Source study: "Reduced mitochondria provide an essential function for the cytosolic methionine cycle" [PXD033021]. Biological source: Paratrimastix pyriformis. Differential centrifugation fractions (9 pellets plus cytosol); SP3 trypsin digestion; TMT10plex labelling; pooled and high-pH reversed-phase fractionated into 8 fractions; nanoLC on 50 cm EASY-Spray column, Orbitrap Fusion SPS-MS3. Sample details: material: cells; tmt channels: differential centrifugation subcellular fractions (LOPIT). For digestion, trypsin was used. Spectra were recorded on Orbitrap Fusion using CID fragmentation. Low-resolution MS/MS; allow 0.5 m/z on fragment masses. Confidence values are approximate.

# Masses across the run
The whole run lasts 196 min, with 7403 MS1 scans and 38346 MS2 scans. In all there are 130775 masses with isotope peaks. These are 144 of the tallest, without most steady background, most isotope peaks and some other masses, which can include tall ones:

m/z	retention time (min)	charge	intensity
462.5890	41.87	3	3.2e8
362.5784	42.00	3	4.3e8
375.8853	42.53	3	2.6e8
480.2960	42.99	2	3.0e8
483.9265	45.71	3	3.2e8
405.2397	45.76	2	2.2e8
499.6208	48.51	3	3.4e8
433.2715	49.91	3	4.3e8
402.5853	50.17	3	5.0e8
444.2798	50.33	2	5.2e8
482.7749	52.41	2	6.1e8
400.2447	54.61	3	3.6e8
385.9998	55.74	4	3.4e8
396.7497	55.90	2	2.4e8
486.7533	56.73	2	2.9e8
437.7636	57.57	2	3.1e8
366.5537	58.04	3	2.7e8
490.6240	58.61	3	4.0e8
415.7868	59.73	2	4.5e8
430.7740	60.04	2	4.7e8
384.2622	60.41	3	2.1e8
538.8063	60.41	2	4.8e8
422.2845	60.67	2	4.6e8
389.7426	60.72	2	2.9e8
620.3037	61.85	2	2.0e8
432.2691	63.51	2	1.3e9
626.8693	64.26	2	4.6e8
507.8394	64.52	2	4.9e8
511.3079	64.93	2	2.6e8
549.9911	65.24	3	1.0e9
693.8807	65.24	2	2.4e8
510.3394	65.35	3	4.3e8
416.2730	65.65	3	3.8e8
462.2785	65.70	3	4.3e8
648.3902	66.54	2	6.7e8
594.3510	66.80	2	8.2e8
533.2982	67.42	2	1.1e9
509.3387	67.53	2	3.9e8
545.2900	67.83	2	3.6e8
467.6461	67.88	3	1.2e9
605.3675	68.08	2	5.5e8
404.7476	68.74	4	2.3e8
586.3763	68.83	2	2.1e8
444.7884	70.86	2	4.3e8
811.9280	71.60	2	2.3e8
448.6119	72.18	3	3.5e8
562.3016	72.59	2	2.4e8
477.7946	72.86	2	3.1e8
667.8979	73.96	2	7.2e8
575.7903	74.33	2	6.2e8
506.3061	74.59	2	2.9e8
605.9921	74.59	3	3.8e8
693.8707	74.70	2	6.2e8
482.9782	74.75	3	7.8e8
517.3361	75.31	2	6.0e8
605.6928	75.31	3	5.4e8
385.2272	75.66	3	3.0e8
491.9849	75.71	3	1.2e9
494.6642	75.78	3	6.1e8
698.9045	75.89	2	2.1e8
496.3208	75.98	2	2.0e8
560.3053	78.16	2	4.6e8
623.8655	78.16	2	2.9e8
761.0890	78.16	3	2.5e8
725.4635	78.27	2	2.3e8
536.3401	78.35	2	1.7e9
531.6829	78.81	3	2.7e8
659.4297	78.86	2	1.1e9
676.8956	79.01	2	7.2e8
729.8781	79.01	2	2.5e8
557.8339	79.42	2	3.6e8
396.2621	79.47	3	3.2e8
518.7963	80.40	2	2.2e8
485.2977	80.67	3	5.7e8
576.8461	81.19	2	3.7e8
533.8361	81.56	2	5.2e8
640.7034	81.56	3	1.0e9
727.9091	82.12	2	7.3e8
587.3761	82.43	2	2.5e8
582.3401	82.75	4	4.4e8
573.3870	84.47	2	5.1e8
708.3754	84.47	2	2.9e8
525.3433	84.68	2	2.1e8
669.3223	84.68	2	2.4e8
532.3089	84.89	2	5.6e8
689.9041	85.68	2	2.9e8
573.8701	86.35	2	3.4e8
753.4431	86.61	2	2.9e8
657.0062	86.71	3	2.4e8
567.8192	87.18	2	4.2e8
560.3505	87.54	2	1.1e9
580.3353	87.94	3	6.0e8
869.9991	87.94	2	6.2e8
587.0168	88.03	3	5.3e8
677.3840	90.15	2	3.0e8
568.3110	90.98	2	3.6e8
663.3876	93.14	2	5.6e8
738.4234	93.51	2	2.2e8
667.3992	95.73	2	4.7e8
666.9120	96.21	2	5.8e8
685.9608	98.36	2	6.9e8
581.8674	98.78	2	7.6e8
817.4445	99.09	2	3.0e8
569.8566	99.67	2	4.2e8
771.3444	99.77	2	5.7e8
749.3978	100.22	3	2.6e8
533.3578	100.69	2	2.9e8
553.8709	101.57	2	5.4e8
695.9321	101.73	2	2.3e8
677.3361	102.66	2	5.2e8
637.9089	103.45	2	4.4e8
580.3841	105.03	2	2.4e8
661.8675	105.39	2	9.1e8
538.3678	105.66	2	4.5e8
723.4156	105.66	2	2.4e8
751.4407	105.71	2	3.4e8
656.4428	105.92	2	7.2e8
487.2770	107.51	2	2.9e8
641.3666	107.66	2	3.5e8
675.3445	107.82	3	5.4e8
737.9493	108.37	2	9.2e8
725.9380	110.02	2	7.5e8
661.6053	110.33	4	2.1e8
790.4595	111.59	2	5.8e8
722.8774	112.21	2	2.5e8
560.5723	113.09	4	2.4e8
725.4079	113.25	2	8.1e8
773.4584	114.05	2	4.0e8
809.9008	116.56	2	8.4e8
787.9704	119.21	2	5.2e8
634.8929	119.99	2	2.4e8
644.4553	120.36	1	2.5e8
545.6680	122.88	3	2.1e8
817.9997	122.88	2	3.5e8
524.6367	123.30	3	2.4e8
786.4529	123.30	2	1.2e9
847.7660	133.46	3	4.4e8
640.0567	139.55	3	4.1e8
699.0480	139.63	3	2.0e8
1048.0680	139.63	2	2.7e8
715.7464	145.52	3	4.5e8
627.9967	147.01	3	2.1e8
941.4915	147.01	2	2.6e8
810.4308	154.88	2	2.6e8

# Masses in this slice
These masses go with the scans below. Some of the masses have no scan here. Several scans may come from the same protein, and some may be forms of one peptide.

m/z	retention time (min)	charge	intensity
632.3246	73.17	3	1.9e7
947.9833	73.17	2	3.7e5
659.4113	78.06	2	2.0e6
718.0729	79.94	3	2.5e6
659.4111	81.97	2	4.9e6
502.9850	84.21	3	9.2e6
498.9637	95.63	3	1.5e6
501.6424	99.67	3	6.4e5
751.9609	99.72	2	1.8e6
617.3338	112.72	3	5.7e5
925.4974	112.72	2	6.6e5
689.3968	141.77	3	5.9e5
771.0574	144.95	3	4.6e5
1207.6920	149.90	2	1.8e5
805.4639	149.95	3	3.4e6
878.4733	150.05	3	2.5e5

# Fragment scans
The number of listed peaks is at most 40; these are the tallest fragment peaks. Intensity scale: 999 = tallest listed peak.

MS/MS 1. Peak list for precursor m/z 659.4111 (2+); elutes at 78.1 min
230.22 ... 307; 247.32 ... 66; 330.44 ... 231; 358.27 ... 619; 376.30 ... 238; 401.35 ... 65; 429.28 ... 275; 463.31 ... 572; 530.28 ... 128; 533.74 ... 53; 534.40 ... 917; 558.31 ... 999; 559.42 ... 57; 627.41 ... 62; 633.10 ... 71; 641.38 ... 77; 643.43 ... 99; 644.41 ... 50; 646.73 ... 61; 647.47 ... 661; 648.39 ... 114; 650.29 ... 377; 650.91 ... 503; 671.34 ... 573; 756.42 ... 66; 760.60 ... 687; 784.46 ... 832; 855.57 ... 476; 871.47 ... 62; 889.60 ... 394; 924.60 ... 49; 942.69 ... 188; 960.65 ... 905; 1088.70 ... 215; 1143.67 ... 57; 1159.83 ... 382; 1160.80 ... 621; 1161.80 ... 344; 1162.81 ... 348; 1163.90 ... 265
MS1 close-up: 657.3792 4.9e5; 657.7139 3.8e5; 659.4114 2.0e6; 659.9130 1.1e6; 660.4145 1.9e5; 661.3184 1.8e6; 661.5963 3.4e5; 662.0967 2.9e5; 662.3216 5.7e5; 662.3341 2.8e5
Ranked matches:
1) [TMT6plex]-QAVDLVSK[TMT6plex]: good
Source protein: Glycogen synthase kinase-3 beta (PAPYR_8683, A0ABQ8UA18)
Fragment ions:
- a1+, 330.44
- b1+, 358.27
- y1+, 376.30
- a2+, 401.35
- b2+, 429.28
- y2+, 463.31
- b4+, 643.43
- b4+ M+1, 644.41
- precursor-H2O++, 650.29
- b5+, 756.42
- b6+, 855.57
- y6-H2O+, 871.47
- y6+, 889.60
- b7-H2O+, 924.60
- b7+ or y7-H2O+, 942.69
- y7+, 960.65

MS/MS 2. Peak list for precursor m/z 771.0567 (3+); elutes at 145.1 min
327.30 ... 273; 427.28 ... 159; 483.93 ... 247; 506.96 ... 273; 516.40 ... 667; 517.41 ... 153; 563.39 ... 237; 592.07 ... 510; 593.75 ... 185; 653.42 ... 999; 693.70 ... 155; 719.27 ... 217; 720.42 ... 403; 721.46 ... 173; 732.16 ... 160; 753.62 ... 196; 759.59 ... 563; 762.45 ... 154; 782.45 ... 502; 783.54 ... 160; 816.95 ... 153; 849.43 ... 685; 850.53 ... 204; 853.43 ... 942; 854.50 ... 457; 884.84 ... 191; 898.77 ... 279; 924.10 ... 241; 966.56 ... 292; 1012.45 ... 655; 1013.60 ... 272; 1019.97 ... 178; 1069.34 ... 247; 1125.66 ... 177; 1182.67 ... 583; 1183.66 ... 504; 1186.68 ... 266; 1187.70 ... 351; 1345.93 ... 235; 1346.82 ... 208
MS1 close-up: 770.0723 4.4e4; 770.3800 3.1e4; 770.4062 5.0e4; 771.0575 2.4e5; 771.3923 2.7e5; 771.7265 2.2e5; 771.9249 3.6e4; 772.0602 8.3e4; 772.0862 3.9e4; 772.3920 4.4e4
Ranked matches:
1) [TMT6plex]-DFLDEYLGYIAEHGGQVR: firm
Source protein: Amine oxidase domain-containing protein (PAPYR_10265, A0ABQ8U6D8)
Fragment ions:
- y6++, 327.30
- y8++, 427.28
- y9++, 483.93
- b6++, 506.96
- y5+, 516.40
- y5+ M+1, 517.41
- b7++, 563.39
- b8++, 592.07
- y11++, 593.75
- y6+, 653.42
- b4+, 720.42
- b4+ M+1, 721.46
- y13++, 732.16
- y7+, 782.45
- y7+ M+1, 783.54
- b5+, 849.43
- b5+ M+1, 850.53
- y8+, 853.43
- y8+ M+1, 854.50
- b13++, 898.77
- y9+, 966.56
- b6+, 1012.45
- b6+ M+1, 1013.60
- b16++, 1019.97
- b17++, 1069.34
- b7+, 1125.66
- b8+, 1182.67
- b8+ M+1, 1183.66
- y11+, 1186.68

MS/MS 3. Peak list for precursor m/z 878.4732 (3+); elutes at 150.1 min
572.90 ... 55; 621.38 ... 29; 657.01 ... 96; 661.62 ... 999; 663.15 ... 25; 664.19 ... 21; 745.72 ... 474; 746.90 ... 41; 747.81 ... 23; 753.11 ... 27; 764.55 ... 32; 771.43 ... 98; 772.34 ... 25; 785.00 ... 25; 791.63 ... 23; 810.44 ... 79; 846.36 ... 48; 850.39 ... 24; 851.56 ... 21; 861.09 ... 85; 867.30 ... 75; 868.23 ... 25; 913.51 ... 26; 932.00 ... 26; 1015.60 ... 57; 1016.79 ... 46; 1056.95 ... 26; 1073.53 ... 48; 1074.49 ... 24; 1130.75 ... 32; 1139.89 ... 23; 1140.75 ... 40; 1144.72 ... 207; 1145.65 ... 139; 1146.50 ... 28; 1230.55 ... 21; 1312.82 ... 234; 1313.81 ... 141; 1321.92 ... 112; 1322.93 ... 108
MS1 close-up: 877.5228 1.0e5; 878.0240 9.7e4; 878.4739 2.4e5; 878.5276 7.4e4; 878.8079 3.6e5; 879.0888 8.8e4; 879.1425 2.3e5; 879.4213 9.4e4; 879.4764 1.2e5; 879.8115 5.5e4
Ranked matches:
1) [TMT6plex]-LTDPDPFEPAPPAPLVTAESLAR: good
Source protein: Transcription initiation factor TFIIE subunit alpha (PAPYR_2735, A0ABQ8UR18)
Fragment ions:
- b10++, 657.01
- y13++, 661.62
- y15++, 745.72
- b5+, 771.43
- b5+ M+1, 772.34
- b7+, 1015.60
- b7+ M+1, 1016.79
- b8+, 1144.72
- b8+ M+1, 1145.65
- b10+, 1312.82
- b10+ M+1, 1313.81
- y13+, 1321.92
- y13+ M+1, 1322.93

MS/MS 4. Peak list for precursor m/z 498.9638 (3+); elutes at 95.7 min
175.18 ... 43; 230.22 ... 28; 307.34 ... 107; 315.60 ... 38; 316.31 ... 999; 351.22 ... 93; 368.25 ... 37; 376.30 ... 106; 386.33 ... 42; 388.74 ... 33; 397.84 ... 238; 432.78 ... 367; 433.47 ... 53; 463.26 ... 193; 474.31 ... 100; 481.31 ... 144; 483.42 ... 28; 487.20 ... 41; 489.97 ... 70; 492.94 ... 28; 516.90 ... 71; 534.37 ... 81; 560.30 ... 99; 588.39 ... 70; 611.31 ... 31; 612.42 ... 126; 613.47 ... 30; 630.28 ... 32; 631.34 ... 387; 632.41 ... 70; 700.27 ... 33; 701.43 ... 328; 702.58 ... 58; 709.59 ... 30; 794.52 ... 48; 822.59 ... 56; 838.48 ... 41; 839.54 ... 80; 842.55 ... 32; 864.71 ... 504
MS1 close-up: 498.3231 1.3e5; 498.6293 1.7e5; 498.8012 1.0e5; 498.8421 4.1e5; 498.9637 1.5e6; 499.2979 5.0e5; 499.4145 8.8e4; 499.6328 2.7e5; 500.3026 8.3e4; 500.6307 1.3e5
Ranked matches:
1) [TMT6plex]-VQMIYPASK[TMT6plex]: firm
Source protein: Scavenger mRNA decapping enzyme (PAPYR_3683, A0ABQ8UPB1)
Fragment ions:
- y4-H2O++, 307.34
- y4++, 316.31
- b4++, 351.22
- y1+, 376.30
- y5-H2O++, 388.74
- y5++, 397.84
- b5++, 432.78
- y2+, 463.26
- b6++, 481.31
- b7++, 516.90
- y3+, 534.37
- b8++ or a3+, 560.30
- b3+, 588.39
- y4+, 631.34
- y4+ M+1, 632.41
- b4+, 701.43
- b4+ M+1, 702.58
- y5+, 794.52
- b5+, 864.71

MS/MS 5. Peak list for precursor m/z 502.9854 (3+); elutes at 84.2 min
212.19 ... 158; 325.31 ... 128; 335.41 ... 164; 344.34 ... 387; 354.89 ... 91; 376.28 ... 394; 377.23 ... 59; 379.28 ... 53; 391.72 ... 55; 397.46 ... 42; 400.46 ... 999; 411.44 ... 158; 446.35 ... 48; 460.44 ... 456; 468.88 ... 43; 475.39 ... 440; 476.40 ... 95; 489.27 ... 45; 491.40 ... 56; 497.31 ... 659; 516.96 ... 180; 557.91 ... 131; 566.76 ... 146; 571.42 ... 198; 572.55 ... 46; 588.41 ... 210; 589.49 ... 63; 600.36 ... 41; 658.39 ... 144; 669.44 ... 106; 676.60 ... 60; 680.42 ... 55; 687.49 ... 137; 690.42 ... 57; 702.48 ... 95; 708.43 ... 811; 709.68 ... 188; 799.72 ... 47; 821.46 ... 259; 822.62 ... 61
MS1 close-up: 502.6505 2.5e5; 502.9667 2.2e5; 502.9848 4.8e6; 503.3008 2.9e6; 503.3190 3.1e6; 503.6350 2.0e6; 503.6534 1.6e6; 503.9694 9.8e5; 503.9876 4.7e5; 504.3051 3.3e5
Ranked matches:
1) [TMT6plex]-LLDHPNIVK[TMT6plex]: firm
Source protein: Glycogen synthase kinase-3 beta (PAPYR_8683, A0ABQ8UA18)
Fragment ions:
- b4++, 354.89
- y1+, 376.28
- y1+ M+1, 377.23
- y5++, 400.46
- b6++, 460.44
- y6++, 468.88
- y2+, 475.39
- y2+ M+1, 476.40
- precursor-H2O+++, 497.31
- b7++, 516.96
- b8++, 566.76
- b3+, 571.42
- b3+ M+1, 572.55
- y3+, 588.41
- y3+ M+1, 589.49
- b4-H2O+, 690.42
- y4+, 702.48
- b4+, 708.43

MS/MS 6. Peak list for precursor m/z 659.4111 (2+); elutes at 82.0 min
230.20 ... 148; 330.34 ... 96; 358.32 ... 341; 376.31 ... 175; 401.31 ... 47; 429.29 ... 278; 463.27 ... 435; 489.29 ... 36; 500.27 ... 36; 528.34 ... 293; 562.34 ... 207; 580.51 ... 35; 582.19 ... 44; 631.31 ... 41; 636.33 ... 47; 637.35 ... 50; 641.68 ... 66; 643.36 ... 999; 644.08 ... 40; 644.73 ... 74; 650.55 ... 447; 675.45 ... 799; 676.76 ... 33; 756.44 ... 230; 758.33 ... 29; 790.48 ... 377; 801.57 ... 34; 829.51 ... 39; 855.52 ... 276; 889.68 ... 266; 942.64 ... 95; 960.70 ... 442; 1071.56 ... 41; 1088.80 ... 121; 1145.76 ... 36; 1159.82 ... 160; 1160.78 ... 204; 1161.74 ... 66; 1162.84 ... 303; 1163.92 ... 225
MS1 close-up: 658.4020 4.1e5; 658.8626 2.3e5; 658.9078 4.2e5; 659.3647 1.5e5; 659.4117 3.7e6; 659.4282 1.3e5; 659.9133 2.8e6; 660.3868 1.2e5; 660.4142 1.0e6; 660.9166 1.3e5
Same precursor as scan 1, but 4 min later. Shared peaks include that scan's b2+, b4+, b5+, b6+, y1+, y2+, y6+ and y7+.
Ranked matches:
1) [TMT6plex]-QAVDLVSK[TMT6plex]: firm
Source protein: Glycogen synthase kinase-3 beta (PAPYR_8683, A0ABQ8UA18)
Fragment ions:
- a1+, 330.34
- b1+ or y1-H2O+, 358.32
- y1+, 376.31
- a2+, 401.31
- b2+, 429.29
- y2+, 463.27
- a3+, 500.27
- b3+, 528.34
- y3+, 562.34
- b4+, 643.36
- precursor-H2O++, 650.55
- y4+, 675.45
- b5+, 756.44
- y5+, 790.48
- b6+, 855.52
- y6+, 889.68
- b7+ or y7-H2O+, 942.64
- y7+, 960.70

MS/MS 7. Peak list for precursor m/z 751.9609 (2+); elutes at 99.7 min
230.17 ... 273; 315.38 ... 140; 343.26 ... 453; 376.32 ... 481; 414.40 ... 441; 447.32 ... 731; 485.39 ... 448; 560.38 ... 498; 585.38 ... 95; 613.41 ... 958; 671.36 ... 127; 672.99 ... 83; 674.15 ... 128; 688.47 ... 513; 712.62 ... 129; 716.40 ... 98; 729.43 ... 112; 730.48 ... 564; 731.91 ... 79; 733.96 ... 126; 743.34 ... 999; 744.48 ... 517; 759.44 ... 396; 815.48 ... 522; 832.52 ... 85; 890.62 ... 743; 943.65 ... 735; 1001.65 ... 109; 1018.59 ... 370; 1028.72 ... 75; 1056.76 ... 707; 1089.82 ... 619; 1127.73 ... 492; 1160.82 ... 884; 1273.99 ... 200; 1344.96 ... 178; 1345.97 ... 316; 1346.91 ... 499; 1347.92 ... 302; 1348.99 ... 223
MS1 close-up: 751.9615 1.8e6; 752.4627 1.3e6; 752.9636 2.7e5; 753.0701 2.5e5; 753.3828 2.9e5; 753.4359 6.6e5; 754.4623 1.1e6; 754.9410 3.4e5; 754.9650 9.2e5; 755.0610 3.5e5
Ranked matches:
1) [TMT6plex]-LAAQMAQIAK[TMT6plex]: firm
Source protein: RBR-type E3 ubiquitin transferase (PAPYR_625, A0ABQ8V0M3)
Fragment ions:
- a1+, 315.38
- b1+, 343.26
- y1+, 376.32
- b2+, 414.40
- y2+, 447.32
- b3+, 485.39
- y3+, 560.38
- a4+, 585.38
- b4+, 613.41
- y4+, 688.47
- a5+, 716.40
- precursor-H2O++, 743.34
- y5+, 759.44
- b6+, 815.48
- y6+, 890.62
- b7+, 943.65
- y7-NH3+, 1001.65
- y7+, 1018.59
- a8+, 1028.72
- b8+, 1056.76
- y8+, 1089.82
- b9+, 1127.73
- y9+, 1160.82

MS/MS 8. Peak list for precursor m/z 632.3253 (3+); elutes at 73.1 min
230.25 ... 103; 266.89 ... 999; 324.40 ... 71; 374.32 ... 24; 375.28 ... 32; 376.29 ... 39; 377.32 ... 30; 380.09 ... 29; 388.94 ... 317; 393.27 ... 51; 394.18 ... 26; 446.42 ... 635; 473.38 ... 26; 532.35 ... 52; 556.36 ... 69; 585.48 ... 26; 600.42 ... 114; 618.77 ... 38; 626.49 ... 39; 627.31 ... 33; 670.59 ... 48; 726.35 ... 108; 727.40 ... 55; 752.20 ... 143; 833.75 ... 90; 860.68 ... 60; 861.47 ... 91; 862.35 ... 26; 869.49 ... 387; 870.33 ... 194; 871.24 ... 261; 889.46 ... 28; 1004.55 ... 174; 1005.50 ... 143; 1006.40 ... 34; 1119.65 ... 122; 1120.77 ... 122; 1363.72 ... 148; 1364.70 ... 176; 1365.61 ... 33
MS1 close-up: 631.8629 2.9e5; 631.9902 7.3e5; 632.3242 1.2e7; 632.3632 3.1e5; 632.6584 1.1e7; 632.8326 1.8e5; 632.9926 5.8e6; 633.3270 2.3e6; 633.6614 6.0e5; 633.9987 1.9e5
Ranked matches:
1) [TMT6plex]-YYAVYDDEDK[TMT6plex]R: firm
Source protein: AP complex subunit sigma (PAPYR_7823, A0ABQ8UED3)
Fragment ions:
- y2++, 266.89
- y3++, 324.40
- y4++, 388.94
- b1+, 393.27
- y5++, 446.42
- y2+, 532.35
- b2+, 556.36
- y7++, 585.48
- y9++, 670.59
- b4+, 726.35
- b4+ M+1, 727.40
- y10++, 752.20
- b5+, 889.46
- b6+, 1004.55
- b6+ M+1, 1005.50
- b7+, 1119.65
- b9+, 1363.72

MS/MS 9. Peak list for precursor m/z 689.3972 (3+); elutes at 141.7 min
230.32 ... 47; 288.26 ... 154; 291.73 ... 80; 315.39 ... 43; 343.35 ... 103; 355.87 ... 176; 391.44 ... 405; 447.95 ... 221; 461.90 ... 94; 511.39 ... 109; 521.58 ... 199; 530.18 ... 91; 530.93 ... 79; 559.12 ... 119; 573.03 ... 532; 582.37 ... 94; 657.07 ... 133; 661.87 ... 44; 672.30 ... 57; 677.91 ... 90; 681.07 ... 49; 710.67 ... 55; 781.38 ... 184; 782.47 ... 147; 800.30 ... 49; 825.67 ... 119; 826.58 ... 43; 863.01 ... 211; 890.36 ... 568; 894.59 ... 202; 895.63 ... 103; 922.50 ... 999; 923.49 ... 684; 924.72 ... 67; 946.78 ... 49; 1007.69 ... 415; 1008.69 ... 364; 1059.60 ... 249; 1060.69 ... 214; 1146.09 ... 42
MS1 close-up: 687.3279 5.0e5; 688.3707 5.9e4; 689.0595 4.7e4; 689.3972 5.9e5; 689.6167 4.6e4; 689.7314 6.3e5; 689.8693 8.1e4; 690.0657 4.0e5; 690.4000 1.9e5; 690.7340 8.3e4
Ranked matches:
1) [TMT6plex]-LPAAQALLHPFFNELR: firm
Source protein: Glycogen synthase kinase-3 beta (PAPYR_8683, A0ABQ8UA18)
Fragment ions:
- y2+, 288.26
- b4++, 291.73
- a1+, 315.39
- b1+, 343.35
- b5++, 355.87
- b6++ or y9+++, 391.44
- b7++, 447.95
- y7++, 461.90
- b3+, 511.39
- y8++, 530.18
- b9++, 573.03
- b4+, 582.37
- b5+, 710.67
- b6+, 781.38
- b13++, 825.67
- b14++, 890.36
- b7+, 894.59
- b7+ M+1, 895.63
- y7+, 922.50
- y7+ M+1, 923.49
- b15++, 946.78
- b8+, 1007.69
- y8+, 1059.60

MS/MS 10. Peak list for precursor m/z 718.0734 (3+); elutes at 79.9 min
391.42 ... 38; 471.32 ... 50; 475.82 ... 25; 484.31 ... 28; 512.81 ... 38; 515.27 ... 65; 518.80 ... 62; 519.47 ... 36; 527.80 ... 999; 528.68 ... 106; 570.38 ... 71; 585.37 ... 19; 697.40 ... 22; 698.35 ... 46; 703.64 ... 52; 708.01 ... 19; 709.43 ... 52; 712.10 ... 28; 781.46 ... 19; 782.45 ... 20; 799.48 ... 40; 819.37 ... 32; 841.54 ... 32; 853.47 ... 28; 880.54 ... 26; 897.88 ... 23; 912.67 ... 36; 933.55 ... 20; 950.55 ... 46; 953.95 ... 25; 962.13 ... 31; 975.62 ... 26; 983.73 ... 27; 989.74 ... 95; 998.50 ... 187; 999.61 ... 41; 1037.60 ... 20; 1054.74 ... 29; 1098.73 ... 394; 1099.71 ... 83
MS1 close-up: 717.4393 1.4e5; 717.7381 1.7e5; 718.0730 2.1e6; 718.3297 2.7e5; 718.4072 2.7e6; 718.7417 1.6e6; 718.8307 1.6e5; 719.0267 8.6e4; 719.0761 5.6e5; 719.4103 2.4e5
Ranked matches:
1) [TMT6plex]-GALVQTLADSPAQRPTAAR: firm
Source protein: non-specific serine/threonine protein kinase (PAPYR_11233, A0ABQ8U487)
Fragment ions:
- b3+, 471.32
- y9++, 484.31
- y5+, 515.27
- y10-H2O++, 518.80
- y10++, 527.80
- b4+, 570.38
- b5+, 698.35
- b14++, 819.37
- y16++, 841.54
- y8-NH3+, 853.47
- b7+, 912.67
- y9-NH3+, 950.55
- b17++, 953.95
- b8+, 983.73
- b18++, 989.74
- y10-NH3+, 1037.60
- b9+, 1098.73
- b9+ M+1, 1099.71

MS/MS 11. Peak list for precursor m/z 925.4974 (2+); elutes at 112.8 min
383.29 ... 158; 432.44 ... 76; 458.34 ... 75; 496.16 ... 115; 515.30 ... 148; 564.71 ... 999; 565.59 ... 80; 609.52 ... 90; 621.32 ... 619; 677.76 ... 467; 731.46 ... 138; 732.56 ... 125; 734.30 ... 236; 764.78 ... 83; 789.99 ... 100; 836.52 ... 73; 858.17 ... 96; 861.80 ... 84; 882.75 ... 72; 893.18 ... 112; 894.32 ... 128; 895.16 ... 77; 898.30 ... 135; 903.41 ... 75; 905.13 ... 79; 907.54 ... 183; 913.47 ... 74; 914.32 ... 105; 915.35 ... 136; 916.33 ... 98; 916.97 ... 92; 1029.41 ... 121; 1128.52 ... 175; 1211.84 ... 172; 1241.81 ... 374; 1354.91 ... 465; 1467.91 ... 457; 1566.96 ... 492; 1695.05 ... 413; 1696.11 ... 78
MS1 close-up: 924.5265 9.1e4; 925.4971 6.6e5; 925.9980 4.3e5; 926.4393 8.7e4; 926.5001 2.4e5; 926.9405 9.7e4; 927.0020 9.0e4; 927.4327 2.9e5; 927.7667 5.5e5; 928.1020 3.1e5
Ranked matches:
1) [TMT6plex]-DSPEQENVLLIVQH: firm
Source protein: Scavenger mRNA decapping enzyme (PAPYR_3683, A0ABQ8UPB1)
Fragment ions:
- y3+, 383.29
- b2+, 432.44
- y4+, 496.16
- y5+, 609.52
- b6-NH3+, 898.30
- b6+, 915.35
- b6+ M+1, 916.33
- b7+, 1029.41
- b8+, 1128.52
- b9+, 1241.81
- b10+, 1354.91
- b11+, 1467.91
- b12+, 1566.96
- b13+, 1695.05
- b13+ M+1, 1696.11

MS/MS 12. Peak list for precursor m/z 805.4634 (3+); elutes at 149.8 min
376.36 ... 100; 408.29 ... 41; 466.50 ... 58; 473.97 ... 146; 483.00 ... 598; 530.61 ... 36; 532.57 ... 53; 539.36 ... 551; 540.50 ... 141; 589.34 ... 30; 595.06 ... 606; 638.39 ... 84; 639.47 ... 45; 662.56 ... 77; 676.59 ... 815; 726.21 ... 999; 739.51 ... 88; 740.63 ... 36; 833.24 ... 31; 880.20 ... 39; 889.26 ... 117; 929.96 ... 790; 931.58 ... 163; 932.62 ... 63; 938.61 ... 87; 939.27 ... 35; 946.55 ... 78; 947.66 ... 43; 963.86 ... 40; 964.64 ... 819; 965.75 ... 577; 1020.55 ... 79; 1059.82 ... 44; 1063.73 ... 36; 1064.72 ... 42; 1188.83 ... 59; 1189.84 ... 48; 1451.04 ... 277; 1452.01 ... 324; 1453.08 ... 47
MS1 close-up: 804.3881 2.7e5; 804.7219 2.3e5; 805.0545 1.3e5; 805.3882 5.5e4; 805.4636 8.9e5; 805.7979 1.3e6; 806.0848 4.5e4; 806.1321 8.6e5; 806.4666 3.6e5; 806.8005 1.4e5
Ranked matches:
1) [TMT6plex]-VYLNLVQEYVPQTVYK[TMT6plex]: firm
Source protein: Glycogen synthase kinase-3 beta (PAPYR_8683, A0ABQ8UA18)
Fragment ions:
- y1+, 376.36
- y6++, 483.00
- y7++, 532.57
- y2+, 539.36
- y2+ M+1, 540.50
- b8++, 595.06
- y3+, 638.39
- y3+ M+1, 639.47
- b9++, 676.59
- b10++, 726.21
- y4+, 739.51
- y4+ M+1, 740.63
- b13-H2O++, 880.20
- b13++, 889.26
- b14-H2O++, 929.96
- b6+, 931.58
- b6+ M+1, 932.62
- b14++, 938.61
- y6-H2O+, 946.55
- y6+, 964.64
- y6+ M+1, 965.75
- b7+, 1059.82
- y7+, 1063.73
- b8+, 1188.83
- b8+ M+1, 1189.84
- b10+, 1451.04

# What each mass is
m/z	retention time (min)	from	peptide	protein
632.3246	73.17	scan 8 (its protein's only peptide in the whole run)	[TMT6plex]-YYAVYDDEDK[TMT6plex]R	AP complex subunit sigma (A0ABQ8UED3) (rests on one peptide)
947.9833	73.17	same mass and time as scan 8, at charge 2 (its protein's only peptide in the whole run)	[TMT6plex]-YYAVYDDEDK[TMT6plex]R	AP complex subunit sigma (A0ABQ8UED3) (rests on one peptide)
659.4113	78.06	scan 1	[TMT6plex]-QAVDLVSK[TMT6plex]	Glycogen synthase kinase-3 beta (A0ABQ8UA18)
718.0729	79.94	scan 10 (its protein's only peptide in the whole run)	[TMT6plex]-GALVQTLADSPAQRPTAAR	non-specific serine/threonine protein kinase (A0ABQ8U487) (rests on one peptide)
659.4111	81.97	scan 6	[TMT6plex]-QAVDLVSK[TMT6plex]	Glycogen synthase kinase-3 beta (A0ABQ8UA18)
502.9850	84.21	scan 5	[TMT6plex]-LLDHPNIVK[TMT6plex]	Glycogen synthase kinase-3 beta (A0ABQ8UA18)
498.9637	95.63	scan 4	[TMT6plex]-VQMIYPASK[TMT6plex]	Scavenger mRNA decapping enzyme (A0ABQ8UPB1)
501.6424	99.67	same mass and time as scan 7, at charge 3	[TMT6plex]-LAAQMAQIAK[TMT6plex]	RBR-type E3 ubiquitin transferase (A0ABQ8V0M3)
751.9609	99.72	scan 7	[TMT6plex]-LAAQMAQIAK[TMT6plex]	RBR-type E3 ubiquitin transferase (A0ABQ8V0M3)
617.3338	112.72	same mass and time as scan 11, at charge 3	[TMT6plex]-DSPEQENVLLIVQH	Scavenger mRNA decapping enzyme (A0ABQ8UPB1)
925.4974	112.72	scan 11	[TMT6plex]-DSPEQENVLLIVQH	Scavenger mRNA decapping enzyme (A0ABQ8UPB1)
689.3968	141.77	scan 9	[TMT6plex]-LPAAQALLHPFFNELR	Glycogen synthase kinase-3 beta (A0ABQ8UA18)
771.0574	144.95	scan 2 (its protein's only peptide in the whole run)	[TMT6plex]-DFLDEYLGYIAEHGGQVR	Amine oxidase domain-containing protein (A0ABQ8U6D8) (rests on one peptide)
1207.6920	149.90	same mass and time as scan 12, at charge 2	[TMT6plex]-VYLNLVQEYVPQTVYK[TMT6plex]	Glycogen synthase kinase-3 beta (A0ABQ8UA18)
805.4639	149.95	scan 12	[TMT6plex]-VYLNLVQEYVPQTVYK[TMT6plex]	Glycogen synthase kinase-3 beta (A0ABQ8UA18)
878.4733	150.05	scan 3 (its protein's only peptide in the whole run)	[TMT6plex]-LTDPDPFEPAPPAPLVTAESLAR	Transcription initiation factor TFIIE subunit alpha (A0ABQ8UR18) (rests on one peptide)

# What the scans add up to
- Scans 1, 5, 6, 9 and 12: 4 peptides of Glycogen synthase kinase-3 beta (PAPYR_8683, A0ABQ8UA18). These scans cover residues 103-111, 126-141, 328-335 and 345-360 of its 2411 residues.
- Scans 4 and 11: 2 peptides of Scavenger mRNA decapping enzyme (PAPYR_3683, A0ABQ8UPB1). These scans cover residues 54-67 and 117-125 of its 330 residues.